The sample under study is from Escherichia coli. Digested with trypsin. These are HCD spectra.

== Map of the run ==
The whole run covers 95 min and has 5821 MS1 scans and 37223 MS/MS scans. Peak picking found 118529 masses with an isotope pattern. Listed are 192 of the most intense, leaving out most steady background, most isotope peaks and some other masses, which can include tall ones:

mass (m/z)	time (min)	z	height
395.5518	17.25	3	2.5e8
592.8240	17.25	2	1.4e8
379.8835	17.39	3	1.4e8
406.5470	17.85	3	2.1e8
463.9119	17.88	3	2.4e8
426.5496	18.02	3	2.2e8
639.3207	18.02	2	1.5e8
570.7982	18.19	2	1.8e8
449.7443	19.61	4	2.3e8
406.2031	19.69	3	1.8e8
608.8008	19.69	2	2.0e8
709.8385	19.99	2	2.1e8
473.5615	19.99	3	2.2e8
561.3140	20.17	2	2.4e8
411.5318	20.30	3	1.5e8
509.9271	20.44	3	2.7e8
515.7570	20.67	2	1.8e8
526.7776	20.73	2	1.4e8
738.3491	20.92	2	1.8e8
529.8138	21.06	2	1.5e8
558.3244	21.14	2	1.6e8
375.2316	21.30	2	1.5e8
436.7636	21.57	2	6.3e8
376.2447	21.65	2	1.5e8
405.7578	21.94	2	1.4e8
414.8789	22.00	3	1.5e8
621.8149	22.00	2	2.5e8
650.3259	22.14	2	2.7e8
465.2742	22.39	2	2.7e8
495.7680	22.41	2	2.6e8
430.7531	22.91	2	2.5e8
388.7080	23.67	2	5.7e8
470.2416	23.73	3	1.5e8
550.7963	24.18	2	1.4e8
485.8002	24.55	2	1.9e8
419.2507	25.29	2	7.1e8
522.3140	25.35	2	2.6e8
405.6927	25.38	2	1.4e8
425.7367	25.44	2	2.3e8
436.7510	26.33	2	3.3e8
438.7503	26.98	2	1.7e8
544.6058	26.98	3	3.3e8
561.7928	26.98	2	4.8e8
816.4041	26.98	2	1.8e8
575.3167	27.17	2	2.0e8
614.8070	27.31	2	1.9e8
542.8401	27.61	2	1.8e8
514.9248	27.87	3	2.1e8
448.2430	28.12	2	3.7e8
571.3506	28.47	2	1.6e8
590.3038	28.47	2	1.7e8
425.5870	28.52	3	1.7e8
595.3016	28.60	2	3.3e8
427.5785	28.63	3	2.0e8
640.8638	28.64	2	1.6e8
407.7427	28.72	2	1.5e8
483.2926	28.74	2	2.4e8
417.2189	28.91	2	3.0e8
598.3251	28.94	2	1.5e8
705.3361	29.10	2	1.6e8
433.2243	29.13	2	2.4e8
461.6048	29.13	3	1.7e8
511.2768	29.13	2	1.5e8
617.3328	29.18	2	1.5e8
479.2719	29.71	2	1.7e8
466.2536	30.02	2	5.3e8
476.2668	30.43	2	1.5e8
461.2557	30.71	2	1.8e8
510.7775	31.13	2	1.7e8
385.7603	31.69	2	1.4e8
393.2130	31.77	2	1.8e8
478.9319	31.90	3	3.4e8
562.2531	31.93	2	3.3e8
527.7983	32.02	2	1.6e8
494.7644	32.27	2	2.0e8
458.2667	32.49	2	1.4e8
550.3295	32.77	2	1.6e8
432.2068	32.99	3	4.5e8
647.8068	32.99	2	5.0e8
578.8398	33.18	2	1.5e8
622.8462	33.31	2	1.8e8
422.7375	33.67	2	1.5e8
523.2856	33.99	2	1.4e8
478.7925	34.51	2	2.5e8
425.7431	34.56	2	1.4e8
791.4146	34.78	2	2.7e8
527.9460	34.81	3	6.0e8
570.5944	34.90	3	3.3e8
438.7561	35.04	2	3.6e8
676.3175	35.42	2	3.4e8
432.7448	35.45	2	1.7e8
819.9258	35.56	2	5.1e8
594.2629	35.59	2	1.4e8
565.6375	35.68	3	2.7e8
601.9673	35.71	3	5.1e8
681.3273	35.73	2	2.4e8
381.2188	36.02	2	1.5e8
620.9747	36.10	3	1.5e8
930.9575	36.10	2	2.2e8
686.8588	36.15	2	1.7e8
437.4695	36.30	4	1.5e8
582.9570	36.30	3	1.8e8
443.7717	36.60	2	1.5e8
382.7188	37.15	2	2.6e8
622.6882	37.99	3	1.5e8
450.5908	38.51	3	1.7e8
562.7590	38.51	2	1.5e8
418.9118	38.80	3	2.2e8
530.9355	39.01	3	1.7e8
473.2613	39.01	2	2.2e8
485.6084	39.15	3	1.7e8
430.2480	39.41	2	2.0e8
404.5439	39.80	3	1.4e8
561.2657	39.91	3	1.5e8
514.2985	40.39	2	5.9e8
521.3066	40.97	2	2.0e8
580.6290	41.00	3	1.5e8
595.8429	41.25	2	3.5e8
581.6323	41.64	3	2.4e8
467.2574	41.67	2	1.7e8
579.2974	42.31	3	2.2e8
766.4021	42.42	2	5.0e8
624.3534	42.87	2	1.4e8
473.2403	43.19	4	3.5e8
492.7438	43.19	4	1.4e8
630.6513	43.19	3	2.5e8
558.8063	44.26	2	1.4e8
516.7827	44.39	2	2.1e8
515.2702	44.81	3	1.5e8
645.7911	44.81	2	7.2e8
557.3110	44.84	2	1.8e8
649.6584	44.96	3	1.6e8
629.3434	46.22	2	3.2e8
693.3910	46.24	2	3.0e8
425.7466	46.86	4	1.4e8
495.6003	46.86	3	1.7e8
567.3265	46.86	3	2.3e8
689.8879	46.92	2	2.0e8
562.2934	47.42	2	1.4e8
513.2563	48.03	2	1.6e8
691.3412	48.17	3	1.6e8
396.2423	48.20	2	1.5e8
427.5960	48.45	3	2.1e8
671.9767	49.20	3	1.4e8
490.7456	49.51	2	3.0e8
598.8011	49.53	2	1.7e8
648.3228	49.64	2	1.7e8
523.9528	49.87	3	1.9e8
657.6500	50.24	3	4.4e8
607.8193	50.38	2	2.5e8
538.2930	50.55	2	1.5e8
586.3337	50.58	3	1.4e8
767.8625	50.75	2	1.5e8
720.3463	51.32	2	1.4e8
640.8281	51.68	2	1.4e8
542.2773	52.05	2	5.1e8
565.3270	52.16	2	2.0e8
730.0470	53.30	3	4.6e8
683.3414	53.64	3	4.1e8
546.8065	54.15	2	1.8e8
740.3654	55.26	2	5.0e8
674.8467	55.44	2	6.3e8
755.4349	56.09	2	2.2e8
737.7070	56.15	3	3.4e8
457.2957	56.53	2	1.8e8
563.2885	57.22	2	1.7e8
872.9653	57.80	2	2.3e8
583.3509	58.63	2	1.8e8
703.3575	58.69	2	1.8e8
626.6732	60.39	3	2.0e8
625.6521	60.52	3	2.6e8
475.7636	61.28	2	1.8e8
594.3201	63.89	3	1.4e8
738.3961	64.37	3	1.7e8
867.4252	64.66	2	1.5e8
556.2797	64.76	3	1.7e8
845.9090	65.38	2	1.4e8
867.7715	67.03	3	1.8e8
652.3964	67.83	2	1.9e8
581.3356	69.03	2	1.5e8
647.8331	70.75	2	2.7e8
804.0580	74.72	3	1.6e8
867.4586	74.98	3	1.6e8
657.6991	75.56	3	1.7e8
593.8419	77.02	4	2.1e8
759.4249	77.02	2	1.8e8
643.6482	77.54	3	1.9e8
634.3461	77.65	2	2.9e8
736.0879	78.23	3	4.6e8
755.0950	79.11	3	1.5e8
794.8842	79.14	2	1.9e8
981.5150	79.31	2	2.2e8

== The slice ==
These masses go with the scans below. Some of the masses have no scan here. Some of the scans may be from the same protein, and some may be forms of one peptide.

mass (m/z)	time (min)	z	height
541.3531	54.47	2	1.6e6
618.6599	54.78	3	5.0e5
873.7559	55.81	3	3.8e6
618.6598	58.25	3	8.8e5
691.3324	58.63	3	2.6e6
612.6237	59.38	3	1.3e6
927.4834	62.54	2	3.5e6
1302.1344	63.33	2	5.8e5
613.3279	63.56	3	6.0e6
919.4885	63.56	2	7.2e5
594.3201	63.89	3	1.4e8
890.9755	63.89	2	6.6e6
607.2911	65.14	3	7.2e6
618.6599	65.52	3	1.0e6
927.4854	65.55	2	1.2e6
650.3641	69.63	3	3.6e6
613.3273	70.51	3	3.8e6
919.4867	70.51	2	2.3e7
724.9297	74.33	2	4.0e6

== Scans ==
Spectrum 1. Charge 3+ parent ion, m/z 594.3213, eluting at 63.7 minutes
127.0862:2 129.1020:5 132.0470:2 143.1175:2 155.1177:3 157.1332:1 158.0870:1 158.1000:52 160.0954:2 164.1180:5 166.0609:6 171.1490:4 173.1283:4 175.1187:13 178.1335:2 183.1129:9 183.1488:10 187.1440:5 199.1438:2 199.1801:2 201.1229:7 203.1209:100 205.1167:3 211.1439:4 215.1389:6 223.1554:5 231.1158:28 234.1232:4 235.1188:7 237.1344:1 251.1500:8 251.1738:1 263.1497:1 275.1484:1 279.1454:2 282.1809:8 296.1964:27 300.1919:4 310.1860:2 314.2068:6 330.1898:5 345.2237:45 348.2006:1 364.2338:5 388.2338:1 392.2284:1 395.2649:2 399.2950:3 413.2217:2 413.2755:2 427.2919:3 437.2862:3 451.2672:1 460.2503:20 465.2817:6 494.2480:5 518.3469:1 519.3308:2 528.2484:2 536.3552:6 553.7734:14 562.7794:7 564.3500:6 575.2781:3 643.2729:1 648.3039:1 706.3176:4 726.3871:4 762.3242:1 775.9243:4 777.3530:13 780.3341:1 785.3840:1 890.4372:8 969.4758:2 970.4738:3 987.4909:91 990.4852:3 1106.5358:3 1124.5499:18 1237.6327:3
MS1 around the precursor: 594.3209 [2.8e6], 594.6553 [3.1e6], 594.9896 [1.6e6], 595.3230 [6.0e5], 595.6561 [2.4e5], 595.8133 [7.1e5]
Fragment annotation: int. VV-CO 171.15 | int. VT-CO 173.13 | y1 175.12 | int. VT-H2O 183.11 | int. PI-CO 183.15 | int. TL-CO 187.14 | int. VV 199.14 | int. VT 201.12 | a2 203.12 | int. PI 211.14 | int. TL 215.14 | int. IH-CO 223.16 | b2 231.12 | int. HP 235.12 | int. IH 251.15 | int. PIA 282.18 | int. VTL-H2O 296.20 | int. VVT 300.19 | int. VTL 314.21 | y3 345.22 | int. IHP 348.20 | int. LIH 364.23 | b4-H2O 413.22 | int. VVTL 413.28 | int. VTLI 427.29 | y4 460.25 | int. TLIH 465.28 | y9^2 494.25 | int. PIAMD 528.25 | y10-H2O^2 553.77 | y10^2 562.78 | y5 575.28 | int. PIAMDD 643.27 | y6 706.32 | y13^2 726.39 | y14^2 775.92 | y7 777.35 | y8 890.44 | y9-H2O 969.48 | y9-NH3 970.47 | y9 987.49 | y10-H2O 1106.54 | y10 1124.55 | y11 1237.63
Candidate: MVVTLIHPIAMDDGLR (0.99)
Source protein: Elongation factor Tu (tufA, P0A6N3)

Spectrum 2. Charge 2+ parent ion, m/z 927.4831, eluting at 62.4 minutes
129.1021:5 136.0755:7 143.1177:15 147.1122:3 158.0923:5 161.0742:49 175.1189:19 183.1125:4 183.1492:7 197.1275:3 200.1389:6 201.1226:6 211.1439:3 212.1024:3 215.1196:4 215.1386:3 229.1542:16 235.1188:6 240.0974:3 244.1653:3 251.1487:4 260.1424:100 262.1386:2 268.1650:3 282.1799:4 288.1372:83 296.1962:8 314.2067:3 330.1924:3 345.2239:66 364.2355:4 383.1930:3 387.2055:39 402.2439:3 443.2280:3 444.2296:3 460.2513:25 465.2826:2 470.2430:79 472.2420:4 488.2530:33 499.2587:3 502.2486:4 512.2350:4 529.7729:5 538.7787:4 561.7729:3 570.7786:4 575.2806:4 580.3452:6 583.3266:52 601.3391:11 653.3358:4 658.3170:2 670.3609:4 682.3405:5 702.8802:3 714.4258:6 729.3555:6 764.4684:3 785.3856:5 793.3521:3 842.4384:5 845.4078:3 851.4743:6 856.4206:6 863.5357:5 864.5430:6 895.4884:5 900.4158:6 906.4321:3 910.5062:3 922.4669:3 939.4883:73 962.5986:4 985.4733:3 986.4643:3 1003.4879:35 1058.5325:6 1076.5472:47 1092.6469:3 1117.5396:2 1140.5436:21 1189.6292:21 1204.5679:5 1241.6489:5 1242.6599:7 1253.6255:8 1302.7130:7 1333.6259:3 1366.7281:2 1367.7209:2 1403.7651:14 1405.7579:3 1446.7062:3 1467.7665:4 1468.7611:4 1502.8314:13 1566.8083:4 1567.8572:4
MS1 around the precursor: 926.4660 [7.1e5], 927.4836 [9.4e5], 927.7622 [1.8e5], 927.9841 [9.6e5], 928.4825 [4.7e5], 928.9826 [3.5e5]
Compared with scan 1, this peptide measures about 73.01 Da heavier. The peaks in common include scan 1's y1, y3, y4 and y5.
Fragment annotation: y1-NH3 158.09 | a1 161.07 | y1 175.12 | int. VT-H2O 183.11 | int. PI-CO 183.15 | int. TL-H2O 197.13 | int. VT 201.12 | int. PI 211.14 | int. TL 215.14 | int. HP 235.12 | int. IH 251.15 | a2 260.14 | int. PIA 282.18 | b2 288.14 | int. VTL-H2O 296.20 | int. VTL 314.21 | y3 345.22 | int. LIH 364.24 | b3 387.21 | y4-NH3 443.23 | y4 460.25 | int. TLIH 465.28 | b4-H2O 470.24 | b4 488.25 | y9^2 502.25 | y10-CH4SO^2 538.78 | y10-H2O^2 561.77 | y10^2 570.78 | y5 575.28 | b5-H2O 583.33 | b5 601.34 | y6-CH4SO 658.32 | b6 714.43 | y7-CH4SO 729.36 | y7 793.35 | y8-CH4SO 842.44 | b7 851.47 | p-CH4SO^2 895.49 | y8 906.43 | y9-CH4SO 939.49 | y9-H2O 985.47 | y9-NH3 986.46 | y9 1003.49 | y10-CH4SO 1076.55 | y10 1140.54 | y11-CH4SO 1189.63 | y11 1253.63 | y12-CH4SO 1302.71 | y12 1366.73 | y12+i 1367.72 | y13-CH4SO 1403.77 | y13 1467.77 | y13+i 1468.76 | y14-CH4SO 1502.83 | y14 1566.81
Candidate: [+57.0215]-MVVTLIHPIAM[+15.9949]DDGLR (0.75)
Source protein: Elongation factor Tu (tufA, P0A6N3), if the peptide is right

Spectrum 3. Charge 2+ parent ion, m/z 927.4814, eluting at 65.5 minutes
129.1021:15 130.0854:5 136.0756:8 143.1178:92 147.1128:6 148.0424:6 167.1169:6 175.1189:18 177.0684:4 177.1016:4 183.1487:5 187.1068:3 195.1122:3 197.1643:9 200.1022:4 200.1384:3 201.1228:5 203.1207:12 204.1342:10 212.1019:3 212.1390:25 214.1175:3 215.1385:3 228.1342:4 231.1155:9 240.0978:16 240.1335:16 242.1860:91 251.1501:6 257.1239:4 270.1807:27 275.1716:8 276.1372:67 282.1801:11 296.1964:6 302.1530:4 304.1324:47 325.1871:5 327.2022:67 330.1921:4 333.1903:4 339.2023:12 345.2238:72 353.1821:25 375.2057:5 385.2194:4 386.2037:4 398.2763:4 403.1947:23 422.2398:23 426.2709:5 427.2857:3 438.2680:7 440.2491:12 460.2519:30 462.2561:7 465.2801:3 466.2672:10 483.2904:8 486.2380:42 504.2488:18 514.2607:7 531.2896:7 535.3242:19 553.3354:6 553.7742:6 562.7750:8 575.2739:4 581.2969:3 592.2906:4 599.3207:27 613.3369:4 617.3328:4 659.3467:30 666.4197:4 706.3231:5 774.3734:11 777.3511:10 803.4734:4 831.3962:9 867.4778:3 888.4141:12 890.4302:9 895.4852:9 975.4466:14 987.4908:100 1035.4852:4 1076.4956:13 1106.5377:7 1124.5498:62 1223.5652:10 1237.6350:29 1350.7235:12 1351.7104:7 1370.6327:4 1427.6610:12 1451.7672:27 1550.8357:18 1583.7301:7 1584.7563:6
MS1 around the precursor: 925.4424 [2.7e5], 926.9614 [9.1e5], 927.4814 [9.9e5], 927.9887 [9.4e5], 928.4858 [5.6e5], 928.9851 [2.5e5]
Compared with scan 1, this peptide measures about 73.01 Da heavier. Shared peaks include that scan's y4, y5, y6, y7, y9, y10, y10^2 and y11.
Fragment annotation: y1 175.12 | a1 177.07 | int. VT 201.12 | int. TL 215.14 | b2-CH4SO 240.13 | int. IH 251.15 | a2 276.14 | int. PIA 282.18 | b2 304.13 | b3-CH4SO 339.20 | y3 345.22 | a3 375.21 | b4-CH4SO 440.25 | y4 460.25 | int. TLIH 465.28 | b4-H2O 486.24 | b4 504.25 | b5-CH4SO 553.34 | y10-H2O^2 553.77 | y10^2 562.78 | y5 575.27 | b5-H2O 599.32 | b5 617.33 | b6-CH4SO 666.42 | y6 706.32 | y7 777.35 | b7-CH4SO 803.47 | b7 867.48 | p-CH4SO^2 895.49 | y9 987.49 | y10-H2O 1106.54 | y10 1124.55 | y11 1237.64 | y12 1350.72 | y13 1451.77 | y14 1550.84
Candidate: [+57.0215]-M[+15.9949]VVTLIHPIAMDDGLR (0.60)
Source protein: Elongation factor Tu (tufA, P0A6N3), if the peptide is right

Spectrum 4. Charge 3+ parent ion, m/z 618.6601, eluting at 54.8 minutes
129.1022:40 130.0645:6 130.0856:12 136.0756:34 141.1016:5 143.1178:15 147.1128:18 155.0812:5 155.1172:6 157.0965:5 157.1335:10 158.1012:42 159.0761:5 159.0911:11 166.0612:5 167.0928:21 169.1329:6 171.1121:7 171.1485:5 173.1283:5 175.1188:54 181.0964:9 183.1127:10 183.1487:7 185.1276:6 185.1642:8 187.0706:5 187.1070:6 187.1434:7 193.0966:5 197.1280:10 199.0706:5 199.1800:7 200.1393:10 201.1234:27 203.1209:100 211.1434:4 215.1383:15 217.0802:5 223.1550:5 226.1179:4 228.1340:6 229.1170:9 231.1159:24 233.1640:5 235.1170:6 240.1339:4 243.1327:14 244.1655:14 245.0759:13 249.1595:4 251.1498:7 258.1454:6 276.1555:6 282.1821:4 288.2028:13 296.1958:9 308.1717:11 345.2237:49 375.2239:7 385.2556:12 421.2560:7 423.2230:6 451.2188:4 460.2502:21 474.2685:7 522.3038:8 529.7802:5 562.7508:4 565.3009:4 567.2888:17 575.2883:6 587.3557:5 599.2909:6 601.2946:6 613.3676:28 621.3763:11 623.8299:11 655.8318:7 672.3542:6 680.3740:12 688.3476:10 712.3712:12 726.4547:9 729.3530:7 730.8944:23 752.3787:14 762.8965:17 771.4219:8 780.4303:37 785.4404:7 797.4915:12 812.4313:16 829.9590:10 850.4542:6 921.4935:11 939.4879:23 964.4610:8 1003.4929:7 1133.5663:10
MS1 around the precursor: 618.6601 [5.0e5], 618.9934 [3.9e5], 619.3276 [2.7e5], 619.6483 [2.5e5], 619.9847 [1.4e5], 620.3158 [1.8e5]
Relative to scan 1, the neutral mass is about 73.02 Da heavier. Shared peaks include that scan's b2, y1, y3 and y4. Moved by the same mass, divided by the ion's charge: that scan's y10^2 to 599.29, y13^2 to 762.90, y14^2 to 812.43.
Fragment annotation: y1 175.12 | a2 203.12 | b2 231.12 | int. PIA 282.18 | y2 288.20 | y3 345.22 | int. LIH[+57.0215] 421.26 | y4 460.25 | b9-H2O^2 522.30 | y10-CH4SO^2 567.29 | y10^2 599.29 | y11-CH4SO^2 623.83 | y11^2 655.83 | y12-CH4SO^2 680.37 | y12^2 712.37 | y7-CH4SO 729.35 | y13-CH4SO^2 730.89 | y13^2 762.90 | y14-CH4SO^2 780.43 | y14^2 812.43 | y9-CH4SO 939.49 | y9 1003.49 | y10-CH4SO 1133.57
Candidate: MVVTLIH[+57.0215]PIAM[+15.9949]DDGLR (0.75)
Source protein: Elongation factor Tu (tufA, P0A6N3), if the peptide is right

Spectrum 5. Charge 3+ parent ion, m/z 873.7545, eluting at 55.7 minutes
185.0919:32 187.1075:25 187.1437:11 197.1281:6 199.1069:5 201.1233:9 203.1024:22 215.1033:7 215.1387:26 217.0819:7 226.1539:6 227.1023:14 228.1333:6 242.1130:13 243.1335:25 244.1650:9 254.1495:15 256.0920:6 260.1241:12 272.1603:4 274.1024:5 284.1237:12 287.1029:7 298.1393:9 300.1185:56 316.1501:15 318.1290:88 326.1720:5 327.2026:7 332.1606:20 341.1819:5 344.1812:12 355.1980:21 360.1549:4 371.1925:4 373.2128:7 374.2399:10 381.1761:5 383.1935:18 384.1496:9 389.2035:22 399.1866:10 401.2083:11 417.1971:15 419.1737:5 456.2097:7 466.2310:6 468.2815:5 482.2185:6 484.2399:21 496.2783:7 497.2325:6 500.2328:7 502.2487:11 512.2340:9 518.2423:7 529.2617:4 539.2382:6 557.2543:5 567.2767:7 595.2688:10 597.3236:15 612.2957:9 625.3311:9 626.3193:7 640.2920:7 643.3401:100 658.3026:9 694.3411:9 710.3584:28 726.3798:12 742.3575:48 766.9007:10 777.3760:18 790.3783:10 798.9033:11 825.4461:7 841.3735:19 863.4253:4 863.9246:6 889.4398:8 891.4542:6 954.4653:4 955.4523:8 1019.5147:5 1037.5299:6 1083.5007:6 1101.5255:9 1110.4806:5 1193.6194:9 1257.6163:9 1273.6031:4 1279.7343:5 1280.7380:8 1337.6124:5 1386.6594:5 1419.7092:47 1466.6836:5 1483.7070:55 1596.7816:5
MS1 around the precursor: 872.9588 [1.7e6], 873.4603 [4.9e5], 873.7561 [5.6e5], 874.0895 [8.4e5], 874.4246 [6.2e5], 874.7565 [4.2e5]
Fragment annotation: no ion series assigned
Candidate: unknown

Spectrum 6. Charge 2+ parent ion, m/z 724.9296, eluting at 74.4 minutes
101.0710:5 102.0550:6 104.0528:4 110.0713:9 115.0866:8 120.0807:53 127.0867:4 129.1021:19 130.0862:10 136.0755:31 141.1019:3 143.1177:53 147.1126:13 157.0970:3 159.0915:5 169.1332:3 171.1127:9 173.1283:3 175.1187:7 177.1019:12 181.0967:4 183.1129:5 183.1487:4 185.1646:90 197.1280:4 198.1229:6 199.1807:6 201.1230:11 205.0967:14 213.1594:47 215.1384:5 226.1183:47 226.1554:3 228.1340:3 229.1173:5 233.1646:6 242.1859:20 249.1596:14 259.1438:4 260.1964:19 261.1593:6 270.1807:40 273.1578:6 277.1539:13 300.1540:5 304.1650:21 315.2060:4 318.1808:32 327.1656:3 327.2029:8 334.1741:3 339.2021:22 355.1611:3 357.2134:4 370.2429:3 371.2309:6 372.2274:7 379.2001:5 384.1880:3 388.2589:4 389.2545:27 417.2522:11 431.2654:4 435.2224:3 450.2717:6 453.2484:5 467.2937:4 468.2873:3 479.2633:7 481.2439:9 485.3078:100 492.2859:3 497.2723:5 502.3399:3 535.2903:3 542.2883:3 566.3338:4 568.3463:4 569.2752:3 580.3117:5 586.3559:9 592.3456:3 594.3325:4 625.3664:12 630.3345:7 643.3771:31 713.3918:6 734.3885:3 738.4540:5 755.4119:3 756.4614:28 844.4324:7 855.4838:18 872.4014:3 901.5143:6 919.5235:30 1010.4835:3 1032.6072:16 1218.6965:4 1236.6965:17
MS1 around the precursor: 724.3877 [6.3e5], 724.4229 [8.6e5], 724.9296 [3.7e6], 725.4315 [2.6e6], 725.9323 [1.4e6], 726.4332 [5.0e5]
Fragment annotation: imm(Q) 101.07 | imm(F) 120.08 | y1-H2O 129.10 | y1-NH3 130.09 | imm(Y) 136.08 | int. LG-CO 143.12 | y1 147.11 | int. VG 157.10 | int. LG 171.11 | int. GF-CO 177.10 | a2 185.16 | int. PQ-CO 198.12 | int. GF 205.10 | b2 213.16 | int. PQ 226.12 | int. FL-CO 233.16 | a3 242.19 | int. LY-CO 249.16 | y2 260.20 | int. FL 261.16 | b3 270.18 | int. LY 277.15 | int. VGF 304.17 | int. GFL 318.18 | int. TPQ 327.17 | int. YLG 334.17 | int. PQL 339.20 | y3-H2O 370.24 | y3-NH3 371.23 | int. GTPQ 384.19 | y3 388.26 | a4 389.25 | b4 417.25 | int. YLGT 435.22 | y4-H2O 467.29 | int. GFLY 481.24 | y4 485.31 | y5-H2O 568.35 | y5 586.36 | y6-H2O 625.37 | y6 643.38 | y7-H2O 738.45 | y7 756.46 | y8-H2O 901.51 | y8 919.52 | y9 1032.61 | y11-H2O 1218.70 | y11 1236.70
Candidate: IVGFLYLGTPQLK (0.99)
Source protein: Putative NAD(P)H nitroreductase YdjA (ydjA, P0ACY2)

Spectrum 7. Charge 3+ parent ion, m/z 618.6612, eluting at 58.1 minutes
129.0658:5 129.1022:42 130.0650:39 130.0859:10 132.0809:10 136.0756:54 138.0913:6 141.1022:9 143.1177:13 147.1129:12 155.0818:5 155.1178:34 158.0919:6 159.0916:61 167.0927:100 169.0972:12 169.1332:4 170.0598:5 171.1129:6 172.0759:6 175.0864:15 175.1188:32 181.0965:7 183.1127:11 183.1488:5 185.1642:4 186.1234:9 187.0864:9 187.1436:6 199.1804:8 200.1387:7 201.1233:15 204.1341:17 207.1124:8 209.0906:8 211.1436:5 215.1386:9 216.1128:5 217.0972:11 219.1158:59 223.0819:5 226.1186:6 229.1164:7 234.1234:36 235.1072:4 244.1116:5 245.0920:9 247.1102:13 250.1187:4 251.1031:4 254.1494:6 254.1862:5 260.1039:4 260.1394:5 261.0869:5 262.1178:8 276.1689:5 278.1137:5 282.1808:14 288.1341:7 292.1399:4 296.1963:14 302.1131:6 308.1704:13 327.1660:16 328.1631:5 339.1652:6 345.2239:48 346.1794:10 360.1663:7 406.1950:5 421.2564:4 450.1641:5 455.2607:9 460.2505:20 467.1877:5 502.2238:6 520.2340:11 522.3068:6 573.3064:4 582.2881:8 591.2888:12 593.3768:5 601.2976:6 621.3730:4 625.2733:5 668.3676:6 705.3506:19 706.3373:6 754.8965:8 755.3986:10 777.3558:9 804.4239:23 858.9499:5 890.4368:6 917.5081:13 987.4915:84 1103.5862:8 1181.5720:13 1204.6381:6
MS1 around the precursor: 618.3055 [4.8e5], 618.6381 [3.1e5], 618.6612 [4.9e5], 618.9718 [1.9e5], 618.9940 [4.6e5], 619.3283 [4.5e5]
Against scan 1, the neutral mass is about 73.02 Da heavier. The peaks in common include that scan's y1, y3, y4, y7, y8 and y9.
Fragment annotation: y1-NH3 158.09 | y1 175.12 | b2-CH4SO 183.11 | a2 219.12 | b2 247.11 | b3-CH4SO 282.18 | y3 345.22 | b3 346.18 | int. LIH[+57.0215] 421.26 | y4 460.25 | y10-H2O^2 582.29 | y10^2 591.29 | y13^2 754.90 | y13^2+i 755.40 | y7 777.36 | y14^2 804.42 | y8 890.44 | y9 987.49 | y10 1181.57
Candidate: M[+15.9949]VVTLIH[+57.0215]PIAMDDGLR (0.90)
Source protein: Elongation factor Tu (tufA, P0A6N3)

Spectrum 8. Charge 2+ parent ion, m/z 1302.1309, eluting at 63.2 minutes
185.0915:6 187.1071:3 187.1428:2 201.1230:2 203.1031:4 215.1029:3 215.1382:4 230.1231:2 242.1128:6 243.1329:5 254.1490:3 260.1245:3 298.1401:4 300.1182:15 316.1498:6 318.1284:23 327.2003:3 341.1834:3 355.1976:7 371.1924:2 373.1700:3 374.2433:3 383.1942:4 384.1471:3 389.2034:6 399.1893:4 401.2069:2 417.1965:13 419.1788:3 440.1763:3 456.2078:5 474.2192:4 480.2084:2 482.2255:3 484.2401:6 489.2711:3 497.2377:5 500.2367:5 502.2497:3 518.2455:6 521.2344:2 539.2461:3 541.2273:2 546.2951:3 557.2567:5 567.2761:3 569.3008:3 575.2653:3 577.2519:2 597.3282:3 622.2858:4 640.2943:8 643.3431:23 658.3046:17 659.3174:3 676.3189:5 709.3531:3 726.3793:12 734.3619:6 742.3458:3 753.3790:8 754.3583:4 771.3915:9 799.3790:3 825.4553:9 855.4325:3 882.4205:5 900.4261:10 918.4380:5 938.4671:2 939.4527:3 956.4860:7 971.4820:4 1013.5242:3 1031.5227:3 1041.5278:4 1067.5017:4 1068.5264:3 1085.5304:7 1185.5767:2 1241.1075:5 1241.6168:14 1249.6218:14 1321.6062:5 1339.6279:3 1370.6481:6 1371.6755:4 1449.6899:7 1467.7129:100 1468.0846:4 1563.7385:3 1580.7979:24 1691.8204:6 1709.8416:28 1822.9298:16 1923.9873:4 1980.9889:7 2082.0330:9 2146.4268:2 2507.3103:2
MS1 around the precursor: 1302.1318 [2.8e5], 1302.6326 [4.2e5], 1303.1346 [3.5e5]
Fragment annotation: no ion series assigned
Candidate: unidentified

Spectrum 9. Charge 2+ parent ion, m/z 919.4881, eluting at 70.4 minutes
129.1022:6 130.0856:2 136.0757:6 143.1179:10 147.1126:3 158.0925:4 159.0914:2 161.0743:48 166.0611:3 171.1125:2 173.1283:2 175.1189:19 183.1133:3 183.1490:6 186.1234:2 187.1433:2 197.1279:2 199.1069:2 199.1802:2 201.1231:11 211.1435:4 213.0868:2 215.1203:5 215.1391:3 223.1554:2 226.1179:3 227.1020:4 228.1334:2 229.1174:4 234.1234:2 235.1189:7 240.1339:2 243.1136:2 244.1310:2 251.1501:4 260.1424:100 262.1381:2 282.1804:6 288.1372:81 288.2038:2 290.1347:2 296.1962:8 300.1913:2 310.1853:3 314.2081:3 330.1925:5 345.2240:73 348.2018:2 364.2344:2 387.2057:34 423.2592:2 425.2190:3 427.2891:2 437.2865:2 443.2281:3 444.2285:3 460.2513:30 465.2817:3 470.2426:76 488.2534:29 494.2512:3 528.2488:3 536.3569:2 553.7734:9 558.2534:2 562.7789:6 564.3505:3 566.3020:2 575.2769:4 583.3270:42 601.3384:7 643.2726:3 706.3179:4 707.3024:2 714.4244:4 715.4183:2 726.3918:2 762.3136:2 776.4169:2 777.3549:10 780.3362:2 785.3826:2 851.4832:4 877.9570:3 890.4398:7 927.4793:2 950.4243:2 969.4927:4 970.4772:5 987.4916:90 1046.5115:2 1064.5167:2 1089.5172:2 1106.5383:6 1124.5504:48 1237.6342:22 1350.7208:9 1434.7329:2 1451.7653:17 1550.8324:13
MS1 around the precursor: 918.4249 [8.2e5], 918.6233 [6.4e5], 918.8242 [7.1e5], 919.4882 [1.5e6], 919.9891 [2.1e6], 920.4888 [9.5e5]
Relative to scan 1, the neutral mass is about 57.02 Da heavier. Recurring here: that scan's y7, y8, y9, y9^2, y10, y10^2, y11 and y13^2. Shifted by that mass: scan 1's b2 to 288.14.
Fragment annotation: int. GL-CO 143.12 | y1-NH3 158.09 | a1 161.07 | int. GL 171.11 | int. VT-CO 173.13 | y1 175.12 | int. VT-H2O 183.11 | int. PI-CO 183.15 | int. TL-CO 187.14 | int. TL-H2O 197.13 | int. VT 201.12 | int. PI 211.14 | int. TL 215.14 | int. IH-CO 223.16 | int. HP 235.12 | int. IH 251.15 | a2 260.14 | int. PIA 282.18 | b2 288.14 | y2 288.20 | int. VTL-H2O 296.20 | int. VVT 300.19 | int. VTL 314.21 | y3 345.22 | int. IHP 348.20 | int. LIH 364.23 | b3 387.21 | int. VTLI 427.29 | y4-NH3 443.23 | y4 460.25 | int. TLIH 465.28 | b4-H2O 470.24 | b4 488.25 | y9^2 494.25 | int. PIAMD 528.25 | y10-H2O^2 553.77 | y5-NH3 558.25 | y10^2 562.78 | y5 575.28 | b5-H2O 583.33 | b5 601.34 | int. PIAMDD 643.27 | y6 706.32 | b6 714.42 | y13^2 726.39 | y7 777.35 | b7 851.48 | y8 890.44 | y9 987.49 | y10-H2O 1106.54 | y10 1124.55 | y11 1237.63 | y12 1350.72 | y13-NH3 1434.73 | y13 1451.77 | y14 1550.83
Candidate: [+57.0215]-MVVTLIHPIAMDDGLR (0.75)
Source protein: Elongation factor Tu (tufA, P0A6N3), if the peptide is right

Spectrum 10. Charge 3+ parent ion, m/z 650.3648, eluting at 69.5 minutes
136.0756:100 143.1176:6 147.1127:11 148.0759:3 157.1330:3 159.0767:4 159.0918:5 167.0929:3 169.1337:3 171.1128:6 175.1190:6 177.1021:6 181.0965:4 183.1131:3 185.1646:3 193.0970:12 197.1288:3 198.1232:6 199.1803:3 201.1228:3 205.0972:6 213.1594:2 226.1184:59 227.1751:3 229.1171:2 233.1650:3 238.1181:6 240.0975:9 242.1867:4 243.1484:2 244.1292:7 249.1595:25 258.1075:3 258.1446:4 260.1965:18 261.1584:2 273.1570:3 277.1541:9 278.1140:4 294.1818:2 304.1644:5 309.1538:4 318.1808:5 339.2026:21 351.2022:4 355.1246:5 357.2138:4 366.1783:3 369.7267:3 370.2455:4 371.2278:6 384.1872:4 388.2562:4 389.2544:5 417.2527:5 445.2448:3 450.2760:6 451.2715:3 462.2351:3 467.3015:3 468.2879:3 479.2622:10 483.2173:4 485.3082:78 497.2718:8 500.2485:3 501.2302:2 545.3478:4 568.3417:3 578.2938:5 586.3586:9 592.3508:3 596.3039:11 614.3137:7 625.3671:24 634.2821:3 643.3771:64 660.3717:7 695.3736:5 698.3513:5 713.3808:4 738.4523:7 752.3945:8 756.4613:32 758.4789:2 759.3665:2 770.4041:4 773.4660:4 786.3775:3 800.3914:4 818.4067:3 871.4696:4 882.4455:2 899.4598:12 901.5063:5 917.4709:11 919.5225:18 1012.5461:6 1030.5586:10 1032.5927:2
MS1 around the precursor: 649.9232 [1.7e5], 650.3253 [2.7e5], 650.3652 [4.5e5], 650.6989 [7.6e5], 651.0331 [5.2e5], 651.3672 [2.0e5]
Against scan 6, the neutral mass is about 500.23 Da heavier. The peaks in common include that scan's y1, y2, y3, y4, y5, y6, y7 and y8. Moved by the same mass: scan 6's b2 to 713.38 (b6 here), b3 to 770.40 (b7 here), b4 to 917.47 (b8 here).
Fragment annotation: imm(Y) 136.08 | int. LG-CO 143.12 | y1 147.11 | int. GT 159.08 | int. LG 171.11 | int. GF-CO 177.10 | int. IV-CO 185.16 | int. PQ-CO 198.12 | int. GF 205.10 | int. IV 213.16 | int. PQ 226.12 | int. FL-CO 233.17 | b2-H2O 240.10 | y2-H2O 242.19 | int. DK 244.13 | int. LY-CO 249.16 | b2 258.11 | y2 260.20 | int. FL 261.16 | int. LY 277.15 | int. VGF 304.16 | int. GFL 318.18 | int. PQL 339.20 | b3-H2O 355.12 | int. DKI 357.21 | y7-H2O^2 369.73 | y3-H2O 370.25 | y3-NH3 371.23 | int. GTPQ 384.19 | y3 388.26 | int. IVGF 417.25 | b4-H2O 483.22 | y4 485.31 | b4 501.23 | y5-H2O 568.34 | y5 586.36 | b5-H2O 596.30 | b5 614.31 | y6-H2O 625.37 | y6 643.38 | b6-H2O 695.37 | b6 713.38 | y7-H2O 738.45 | b7-H2O 752.39 | y7 756.46 | b7 770.40 | b8-H2O 899.46 | y8-H2O 901.51 | b8 917.47 | y8 919.52 | b9-H2O 1012.55 | b9 1030.56
Candidate: EQDKIVGFLYLGTPQLK (0.99)
Source protein: Putative NAD(P)H nitroreductase YdjA (ydjA, P0ACY2)

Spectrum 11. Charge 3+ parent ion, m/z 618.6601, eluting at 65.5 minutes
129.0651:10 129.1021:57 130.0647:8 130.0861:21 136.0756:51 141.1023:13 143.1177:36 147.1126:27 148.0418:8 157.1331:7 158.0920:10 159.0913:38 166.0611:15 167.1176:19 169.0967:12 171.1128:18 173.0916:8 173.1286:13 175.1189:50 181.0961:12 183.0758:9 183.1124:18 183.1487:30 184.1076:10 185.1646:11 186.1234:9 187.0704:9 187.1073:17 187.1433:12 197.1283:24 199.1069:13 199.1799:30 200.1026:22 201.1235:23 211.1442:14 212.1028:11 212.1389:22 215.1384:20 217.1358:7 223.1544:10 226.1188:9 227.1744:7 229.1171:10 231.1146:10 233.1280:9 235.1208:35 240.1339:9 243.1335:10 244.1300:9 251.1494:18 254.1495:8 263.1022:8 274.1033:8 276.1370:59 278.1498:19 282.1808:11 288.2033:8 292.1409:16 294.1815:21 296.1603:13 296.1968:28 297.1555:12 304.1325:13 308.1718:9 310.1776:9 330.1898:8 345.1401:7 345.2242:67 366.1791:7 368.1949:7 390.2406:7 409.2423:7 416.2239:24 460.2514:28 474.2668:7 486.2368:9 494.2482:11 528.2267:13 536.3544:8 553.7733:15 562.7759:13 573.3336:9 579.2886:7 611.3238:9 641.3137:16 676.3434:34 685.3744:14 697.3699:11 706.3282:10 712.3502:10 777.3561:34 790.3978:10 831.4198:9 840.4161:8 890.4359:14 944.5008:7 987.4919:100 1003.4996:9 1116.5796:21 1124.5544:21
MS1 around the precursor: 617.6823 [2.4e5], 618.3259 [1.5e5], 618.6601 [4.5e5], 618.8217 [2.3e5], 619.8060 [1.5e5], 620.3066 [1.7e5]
Same precursor as scan 7, but 7 min later. A modification may sit on another residue here, which would move the fragments between the two sites. The peaks in common include that scan's y1, y3, y4, y7, y8 and y9.
Fragment annotation: y1-NH3 158.09 | y1 175.12 | b2-CH4SO 240.13 | a2 276.14 | int. PIA 282.18 | y2 288.20 | b2 304.13 | y3 345.22 | y4 460.25 | b4-H2O 486.24 | y9^2 494.25 | y10-H2O^2 553.77 | y10^2 562.78 | y7 777.36 | b15-H2O^2 831.42 | y8 890.44 | y9 987.49 | y10 1124.55
Candidate: [+57.0215]-M[+15.9949]VVTLIHPIAMDDGLR (0.70)
Source protein: Elongation factor Tu (tufA, P0A6N3), if the peptide is right

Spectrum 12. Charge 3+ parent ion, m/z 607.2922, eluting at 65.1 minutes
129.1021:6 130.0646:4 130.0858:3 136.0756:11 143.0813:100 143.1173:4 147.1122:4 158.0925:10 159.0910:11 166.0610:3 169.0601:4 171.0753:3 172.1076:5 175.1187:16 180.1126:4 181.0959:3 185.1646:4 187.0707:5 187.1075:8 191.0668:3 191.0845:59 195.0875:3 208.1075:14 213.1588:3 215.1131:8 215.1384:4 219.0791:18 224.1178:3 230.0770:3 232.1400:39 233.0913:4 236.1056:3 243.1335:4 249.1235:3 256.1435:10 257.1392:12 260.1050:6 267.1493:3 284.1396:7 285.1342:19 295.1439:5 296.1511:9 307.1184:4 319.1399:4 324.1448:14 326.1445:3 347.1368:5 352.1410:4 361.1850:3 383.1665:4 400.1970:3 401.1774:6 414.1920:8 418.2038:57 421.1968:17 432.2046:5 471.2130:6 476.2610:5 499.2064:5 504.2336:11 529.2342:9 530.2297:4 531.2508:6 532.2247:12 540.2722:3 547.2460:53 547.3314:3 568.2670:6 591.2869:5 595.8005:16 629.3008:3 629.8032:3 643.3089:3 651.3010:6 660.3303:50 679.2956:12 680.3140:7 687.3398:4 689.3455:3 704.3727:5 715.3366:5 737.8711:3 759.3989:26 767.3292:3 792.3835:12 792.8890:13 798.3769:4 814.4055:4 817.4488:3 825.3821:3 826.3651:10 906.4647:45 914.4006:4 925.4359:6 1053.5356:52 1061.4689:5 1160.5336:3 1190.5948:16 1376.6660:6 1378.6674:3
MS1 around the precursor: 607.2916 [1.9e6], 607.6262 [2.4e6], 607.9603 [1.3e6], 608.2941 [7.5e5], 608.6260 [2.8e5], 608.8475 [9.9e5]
Fragment annotation: y1-NH3 158.09 | imm(W) 159.09 | int. EG-H2O 169.06 | y1 175.12 | y3^2 181.10 | int. VI-CO 185.16 | int. EG 187.07 | a2 191.08 | int. VI 213.16 | y2-NH3 215.11 | int. IE-CO 215.14 | b2 219.08 | y2 232.14 | int. IE 243.13 | int. PW-CO 256.14 | int. HF-CO 257.14 | int. MQ 260.11 | int. FF-CO 267.15 | int. PW 284.14 | int. HF 285.13 | int. FF 295.14 | int. WH-CO 296.15 | a3 319.14 | int. WH 324.14 | b3 347.14 | y3 361.19 | y4-H2O 400.20 | y4-NH3 401.18 | y4 418.20 | int. PWH 421.20 | int. HFF 432.20 | int. WHF 471.21 | y5-H2O 529.23 | y5 547.25 | int. PWHF 568.27 | y10^2 595.80 | y6-NH3 643.31 | y6 660.33 | int. PWHFF 715.34 | y7 759.40 | b6 767.33 | y13-H2O^2 792.38 | y13-NH3^2 792.89 | int. PWHFFV 814.41 | y8 906.46 | b7 914.40 | y9 1053.54 | b8 1061.47 | b9 1160.53 | y10 1190.59 | y11 1376.67
Candidate: SMQPWHFFVIEGEGR (0.99)
Source protein: Putative NAD(P)H nitroreductase YdjA (ydjA, P0ACY2)

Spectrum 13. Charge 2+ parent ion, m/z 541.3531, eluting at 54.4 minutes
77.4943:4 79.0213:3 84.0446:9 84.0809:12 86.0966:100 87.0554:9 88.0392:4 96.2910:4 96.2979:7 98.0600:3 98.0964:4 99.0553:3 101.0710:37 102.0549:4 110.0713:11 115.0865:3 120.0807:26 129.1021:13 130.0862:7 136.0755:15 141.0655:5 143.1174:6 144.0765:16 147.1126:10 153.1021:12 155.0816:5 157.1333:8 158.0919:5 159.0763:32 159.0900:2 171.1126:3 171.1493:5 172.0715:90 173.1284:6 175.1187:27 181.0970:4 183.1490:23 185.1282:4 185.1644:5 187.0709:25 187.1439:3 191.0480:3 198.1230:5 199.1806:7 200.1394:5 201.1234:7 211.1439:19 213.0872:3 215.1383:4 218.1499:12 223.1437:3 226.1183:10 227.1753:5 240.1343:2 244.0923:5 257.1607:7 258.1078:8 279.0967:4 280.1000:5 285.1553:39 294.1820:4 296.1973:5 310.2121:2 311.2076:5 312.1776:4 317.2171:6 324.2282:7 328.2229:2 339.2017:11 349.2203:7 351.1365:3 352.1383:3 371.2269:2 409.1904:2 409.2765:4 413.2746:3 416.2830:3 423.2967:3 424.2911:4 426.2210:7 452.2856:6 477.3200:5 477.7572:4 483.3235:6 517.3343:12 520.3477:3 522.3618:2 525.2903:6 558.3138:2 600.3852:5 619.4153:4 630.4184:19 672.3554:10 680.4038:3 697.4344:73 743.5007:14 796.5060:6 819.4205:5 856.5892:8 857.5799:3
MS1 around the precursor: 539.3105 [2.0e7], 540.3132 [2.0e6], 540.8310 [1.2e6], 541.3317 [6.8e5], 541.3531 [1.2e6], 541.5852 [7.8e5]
Fragment annotation: imm(K-NH3) 84.08 | imm(L/I) 86.10 | a1 101.07 | y1-H2O 129.10 | y1-NH3 130.09 | y1 147.11 | a2 198.12 | y2-H2O 200.14 | y2-NH3 201.12 | y2 218.15 | b2 226.12 | int. IIT-H2O 310.21 | a3 311.21 | y3 317.22 | int. PLI 324.23 | int. IIT 328.22 | b3 339.20 | int. TVVA 371.23 | int. ITVV 413.27 | y4 416.28 | a4 424.29 | b4 452.29 | y9^2 477.32 | y5 517.33 | y6 630.42 | y7 743.50 | y8 856.59
Candidate: [+57.0215]-APLIITVVAK (0.90)
Source protein: Putative NAD(P)H nitroreductase YdjA (ydjA, P0ACY2)

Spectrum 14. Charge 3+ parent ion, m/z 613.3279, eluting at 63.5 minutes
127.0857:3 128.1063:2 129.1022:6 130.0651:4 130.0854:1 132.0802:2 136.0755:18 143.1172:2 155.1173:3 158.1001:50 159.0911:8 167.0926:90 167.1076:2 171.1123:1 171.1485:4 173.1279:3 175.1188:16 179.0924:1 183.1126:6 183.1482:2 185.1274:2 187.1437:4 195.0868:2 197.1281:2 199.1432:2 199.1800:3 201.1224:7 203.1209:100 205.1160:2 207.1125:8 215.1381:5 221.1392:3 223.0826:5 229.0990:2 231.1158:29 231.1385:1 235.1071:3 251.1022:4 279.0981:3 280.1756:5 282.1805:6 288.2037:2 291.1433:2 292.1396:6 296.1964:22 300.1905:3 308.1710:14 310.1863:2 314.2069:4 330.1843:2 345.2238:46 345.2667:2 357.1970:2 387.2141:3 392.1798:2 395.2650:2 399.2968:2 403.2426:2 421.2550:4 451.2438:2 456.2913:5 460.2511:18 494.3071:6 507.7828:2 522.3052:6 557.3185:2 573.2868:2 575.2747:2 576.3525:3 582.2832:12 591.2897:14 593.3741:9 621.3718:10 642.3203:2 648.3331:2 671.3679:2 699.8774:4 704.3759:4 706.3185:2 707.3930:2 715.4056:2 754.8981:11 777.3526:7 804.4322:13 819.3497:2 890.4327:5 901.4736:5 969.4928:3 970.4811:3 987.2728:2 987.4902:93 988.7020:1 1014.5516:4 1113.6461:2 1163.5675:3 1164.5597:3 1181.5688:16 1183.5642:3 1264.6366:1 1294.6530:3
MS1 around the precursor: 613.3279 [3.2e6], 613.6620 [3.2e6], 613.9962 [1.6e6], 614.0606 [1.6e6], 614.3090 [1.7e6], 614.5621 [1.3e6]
Compared with scan 1, the neutral mass is about 57.02 Da heavier. Shared peaks include that scan's y1, y3, y4, y5, y6, y7, y8 and y9. Shifted by that mass, divided by the ion's charge: scan 1's y10 to 1181.57, y10^2 to 591.29, y11 to 1294.65, y13^2 to 754.90, y14^2 to 804.43.
Fragment annotation: int. GL-CO 143.12 | int. GL 171.11 | int. VV-CO 171.15 | int. VT-CO 173.13 | y1 175.12 | int. VT-H2O 183.11 | int. IA 185.13 | int. TL-CO 187.14 | int. TL-H2O 197.13 | int. VV 199.14 | int. VT 201.12 | a2 203.12 | int. TL 215.14 | b2 231.12 | int. IH[+57.0215]-CO 280.18 | int. PIA 282.18 | y2 288.20 | int. H[+57.0215]P 292.14 | int. VTL-H2O 296.20 | int. VVT 300.19 | int. IH[+57.0215] 308.17 | int. VTL 314.21 | b3 330.18 | y3 345.22 | int. LIH[+57.0215] 421.26 | y4 460.25 | b9-H2O^2 522.31 | y5 575.27 | y10-H2O^2 582.28 | y10^2 591.29 | y12^2 704.38 | y6 706.32 | y13^2 754.90 | y7 777.35 | y14^2 804.43 | y8 890.43 | y9 987.49 | y10-H2O 1163.57 | y10 1181.57 | y11 1294.65
Candidate: MVVTLIH[+57.0215]PIAMDDGLR (0.90)
Source protein: Elongation factor Tu (tufA, P0A6N3)

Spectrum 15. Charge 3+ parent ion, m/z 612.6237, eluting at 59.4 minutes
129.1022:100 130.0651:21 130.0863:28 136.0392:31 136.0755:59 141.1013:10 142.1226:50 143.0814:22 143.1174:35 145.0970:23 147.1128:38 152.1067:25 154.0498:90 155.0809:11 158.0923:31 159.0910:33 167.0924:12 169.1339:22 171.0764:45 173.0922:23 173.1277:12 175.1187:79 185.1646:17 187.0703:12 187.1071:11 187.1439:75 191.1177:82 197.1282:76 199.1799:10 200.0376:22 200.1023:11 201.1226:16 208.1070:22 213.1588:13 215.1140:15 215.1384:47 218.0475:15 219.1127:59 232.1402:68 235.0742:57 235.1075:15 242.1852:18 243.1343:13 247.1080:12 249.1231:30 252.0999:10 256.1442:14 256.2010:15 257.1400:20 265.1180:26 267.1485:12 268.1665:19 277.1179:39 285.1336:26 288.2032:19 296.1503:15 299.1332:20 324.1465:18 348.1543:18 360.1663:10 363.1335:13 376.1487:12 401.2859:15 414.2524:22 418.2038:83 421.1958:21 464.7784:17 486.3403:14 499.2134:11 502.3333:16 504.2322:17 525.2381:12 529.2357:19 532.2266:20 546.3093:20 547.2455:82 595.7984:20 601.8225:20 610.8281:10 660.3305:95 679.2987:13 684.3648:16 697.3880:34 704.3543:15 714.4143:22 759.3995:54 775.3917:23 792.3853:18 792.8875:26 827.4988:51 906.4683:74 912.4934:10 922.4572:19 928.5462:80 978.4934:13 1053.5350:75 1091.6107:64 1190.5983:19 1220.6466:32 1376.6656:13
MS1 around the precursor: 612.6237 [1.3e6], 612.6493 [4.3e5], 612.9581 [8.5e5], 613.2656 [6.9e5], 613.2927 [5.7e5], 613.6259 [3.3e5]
Compared with scan 12, the neutral mass is about 15.99 Da heavier. Shared peaks include that scan's y5, y6, y7, y8, y9, y10, y10^2 and y11. Shifted by that mass: scan 12's b2 to 235.07, b3 to 363.13.
Fragment annotation: y1-NH3 158.09 | imm(W) 159.09 | b2-CH4SO 171.08 | y1 175.12 | y2-NH3 215.11 | y2 232.14 | b2 235.07 | y5-H2O^2 265.12 | b3-CH4SO 299.13 | b3 363.13 | y4 418.20 | int. PWH 421.20 | y5-H2O 529.24 | y5 547.25 | y10^2 595.80 | y6 660.33 | y7 759.40 | y13-H2O^2 792.39 | y13-NH3^2 792.89 | y8 906.47 | y9 1053.54 | y10 1190.60 | y11 1376.67
Candidate: SM[+15.9949]QPWHFFVIEGEGR (0.99)
Source protein: Putative NAD(P)H nitroreductase YdjA (ydjA, P0ACY2)

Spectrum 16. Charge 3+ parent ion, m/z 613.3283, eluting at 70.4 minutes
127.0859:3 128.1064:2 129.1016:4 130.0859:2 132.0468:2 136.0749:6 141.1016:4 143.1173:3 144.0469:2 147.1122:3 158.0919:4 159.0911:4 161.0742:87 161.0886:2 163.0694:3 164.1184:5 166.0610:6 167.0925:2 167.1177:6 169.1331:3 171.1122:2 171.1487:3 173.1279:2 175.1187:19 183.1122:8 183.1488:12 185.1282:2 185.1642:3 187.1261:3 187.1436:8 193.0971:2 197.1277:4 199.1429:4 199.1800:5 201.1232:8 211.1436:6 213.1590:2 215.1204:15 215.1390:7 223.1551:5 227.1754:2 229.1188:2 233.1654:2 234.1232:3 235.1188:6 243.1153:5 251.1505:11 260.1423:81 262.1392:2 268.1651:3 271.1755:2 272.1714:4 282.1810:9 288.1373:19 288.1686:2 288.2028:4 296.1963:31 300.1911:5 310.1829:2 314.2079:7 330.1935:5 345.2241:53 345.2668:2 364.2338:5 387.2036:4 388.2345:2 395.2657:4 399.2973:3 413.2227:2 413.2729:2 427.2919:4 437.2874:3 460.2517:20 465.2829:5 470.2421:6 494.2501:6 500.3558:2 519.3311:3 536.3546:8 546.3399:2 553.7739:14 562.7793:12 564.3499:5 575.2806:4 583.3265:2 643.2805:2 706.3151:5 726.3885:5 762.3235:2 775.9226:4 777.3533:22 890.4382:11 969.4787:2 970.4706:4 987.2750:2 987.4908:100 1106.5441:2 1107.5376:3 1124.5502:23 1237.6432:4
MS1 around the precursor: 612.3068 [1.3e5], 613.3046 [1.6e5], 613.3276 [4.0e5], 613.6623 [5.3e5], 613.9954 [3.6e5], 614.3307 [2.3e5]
The same precursor as scan 14, but 7 min later. A modification may sit on another residue here, which would move the fragments between the two sites. Shared peaks include scan 14's y2, y3, y4, y5, y6, y7, y8 and y9.
Fragment annotation: int. GL-CO 143.12 | y1-NH3 158.09 | a1 161.07 | int. GL 171.11 | int. VV-CO 171.15 | int. VT-CO 173.13 | y1 175.12 | int. VT-H2O 183.11 | int. PI-CO 183.15 | int. IA 185.13 | int. TL-CO 187.14 | int. TL-H2O 197.13 | int. VV 199.14 | int. LI-CO 199.18 | int. VT 201.12 | int. PI 211.14 | int. TL 215.14 | int. IH-CO 223.16 | int. LI 227.18 | int. HP 235.12 | int. IH 251.15 | a2 260.14 | y2-NH3 271.18 | int. PIA 282.18 | b2 288.14 | y2 288.20 | int. VTL-H2O 296.20 | int. VVT 300.19 | int. VTL 314.21 | y3 345.22 | int. LIH 364.23 | b3 387.20 | int. PIAM 413.22 | int. VVTL 413.27 | int. VTLI 427.29 | y4 460.25 | int. TLIH 465.28 | b4-H2O 470.24 | y9^2 494.25 | y10-H2O^2 553.77 | y10^2 562.78 | y5 575.28 | b5-H2O 583.33 | y6 706.32 | y13^2 726.39 | y14^2 775.92 | y7 777.35 | y8 890.44 | y9-H2O 969.48 | y9-NH3 970.47 | y9 987.49 | y10-H2O 1106.54 | y10-H2O+i 1107.54 | y10 1124.55 | y11 1237.64
Candidate: [+57.0215]-MVVTLIHPIAMDDGLR (0.70)
Source protein: Elongation factor Tu (tufA, P0A6N3), if the peptide is right

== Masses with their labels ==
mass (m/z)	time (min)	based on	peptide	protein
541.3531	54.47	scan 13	[+57.0215]-APLIITVVAK	ydjA
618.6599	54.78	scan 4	MVVTLIH[+57.0215]PIAM[+15.9949]DDGLR (uncertain)	tufA, if the peptide is right
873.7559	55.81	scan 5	unlabelled	-
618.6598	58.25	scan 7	M[+15.9949]VVTLIH[+57.0215]PIAMDDGLR	tufA
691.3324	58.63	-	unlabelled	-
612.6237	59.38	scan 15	SM[+15.9949]QPWHFFVIEGEGR	ydjA
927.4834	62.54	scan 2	[+57.0215]-MVVTLIHPIAM[+15.9949]DDGLR (uncertain)	tufA, if the peptide is right
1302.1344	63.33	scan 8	unlabelled	-
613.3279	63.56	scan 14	MVVTLIH[+57.0215]PIAMDDGLR	tufA
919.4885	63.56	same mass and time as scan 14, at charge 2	MVVTLIH[+57.0215]PIAMDDGLR	tufA
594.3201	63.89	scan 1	MVVTLIHPIAMDDGLR	tufA
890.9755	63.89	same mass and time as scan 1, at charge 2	MVVTLIHPIAMDDGLR	tufA
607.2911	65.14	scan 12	SMQPWHFFVIEGEGR	ydjA
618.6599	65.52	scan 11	[+57.0215]-M[+15.9949]VVTLIHPIAMDDGLR (uncertain)	tufA, if the peptide is right
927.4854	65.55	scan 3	[+57.0215]-M[+15.9949]VVTLIHPIAMDDGLR (uncertain)	tufA, if the peptide is right
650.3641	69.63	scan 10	EQDKIVGFLYLGTPQLK	ydjA
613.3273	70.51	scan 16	[+57.0215]-MVVTLIHPIAMDDGLR (uncertain)	tufA, if the peptide is right
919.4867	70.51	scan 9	[+57.0215]-MVVTLIHPIAMDDGLR (uncertain)	tufA, if the peptide is right
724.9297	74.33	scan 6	IVGFLYLGTPQLK	ydjA

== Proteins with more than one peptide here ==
- Scans 6, 10, 12, 13 and 15: 4 peptides of Putative NAD(P)H nitroreductase YdjA (ydjA, P0ACY2). These scans cover residues 41-55, 86-95 and 150-166 of its 183 residues.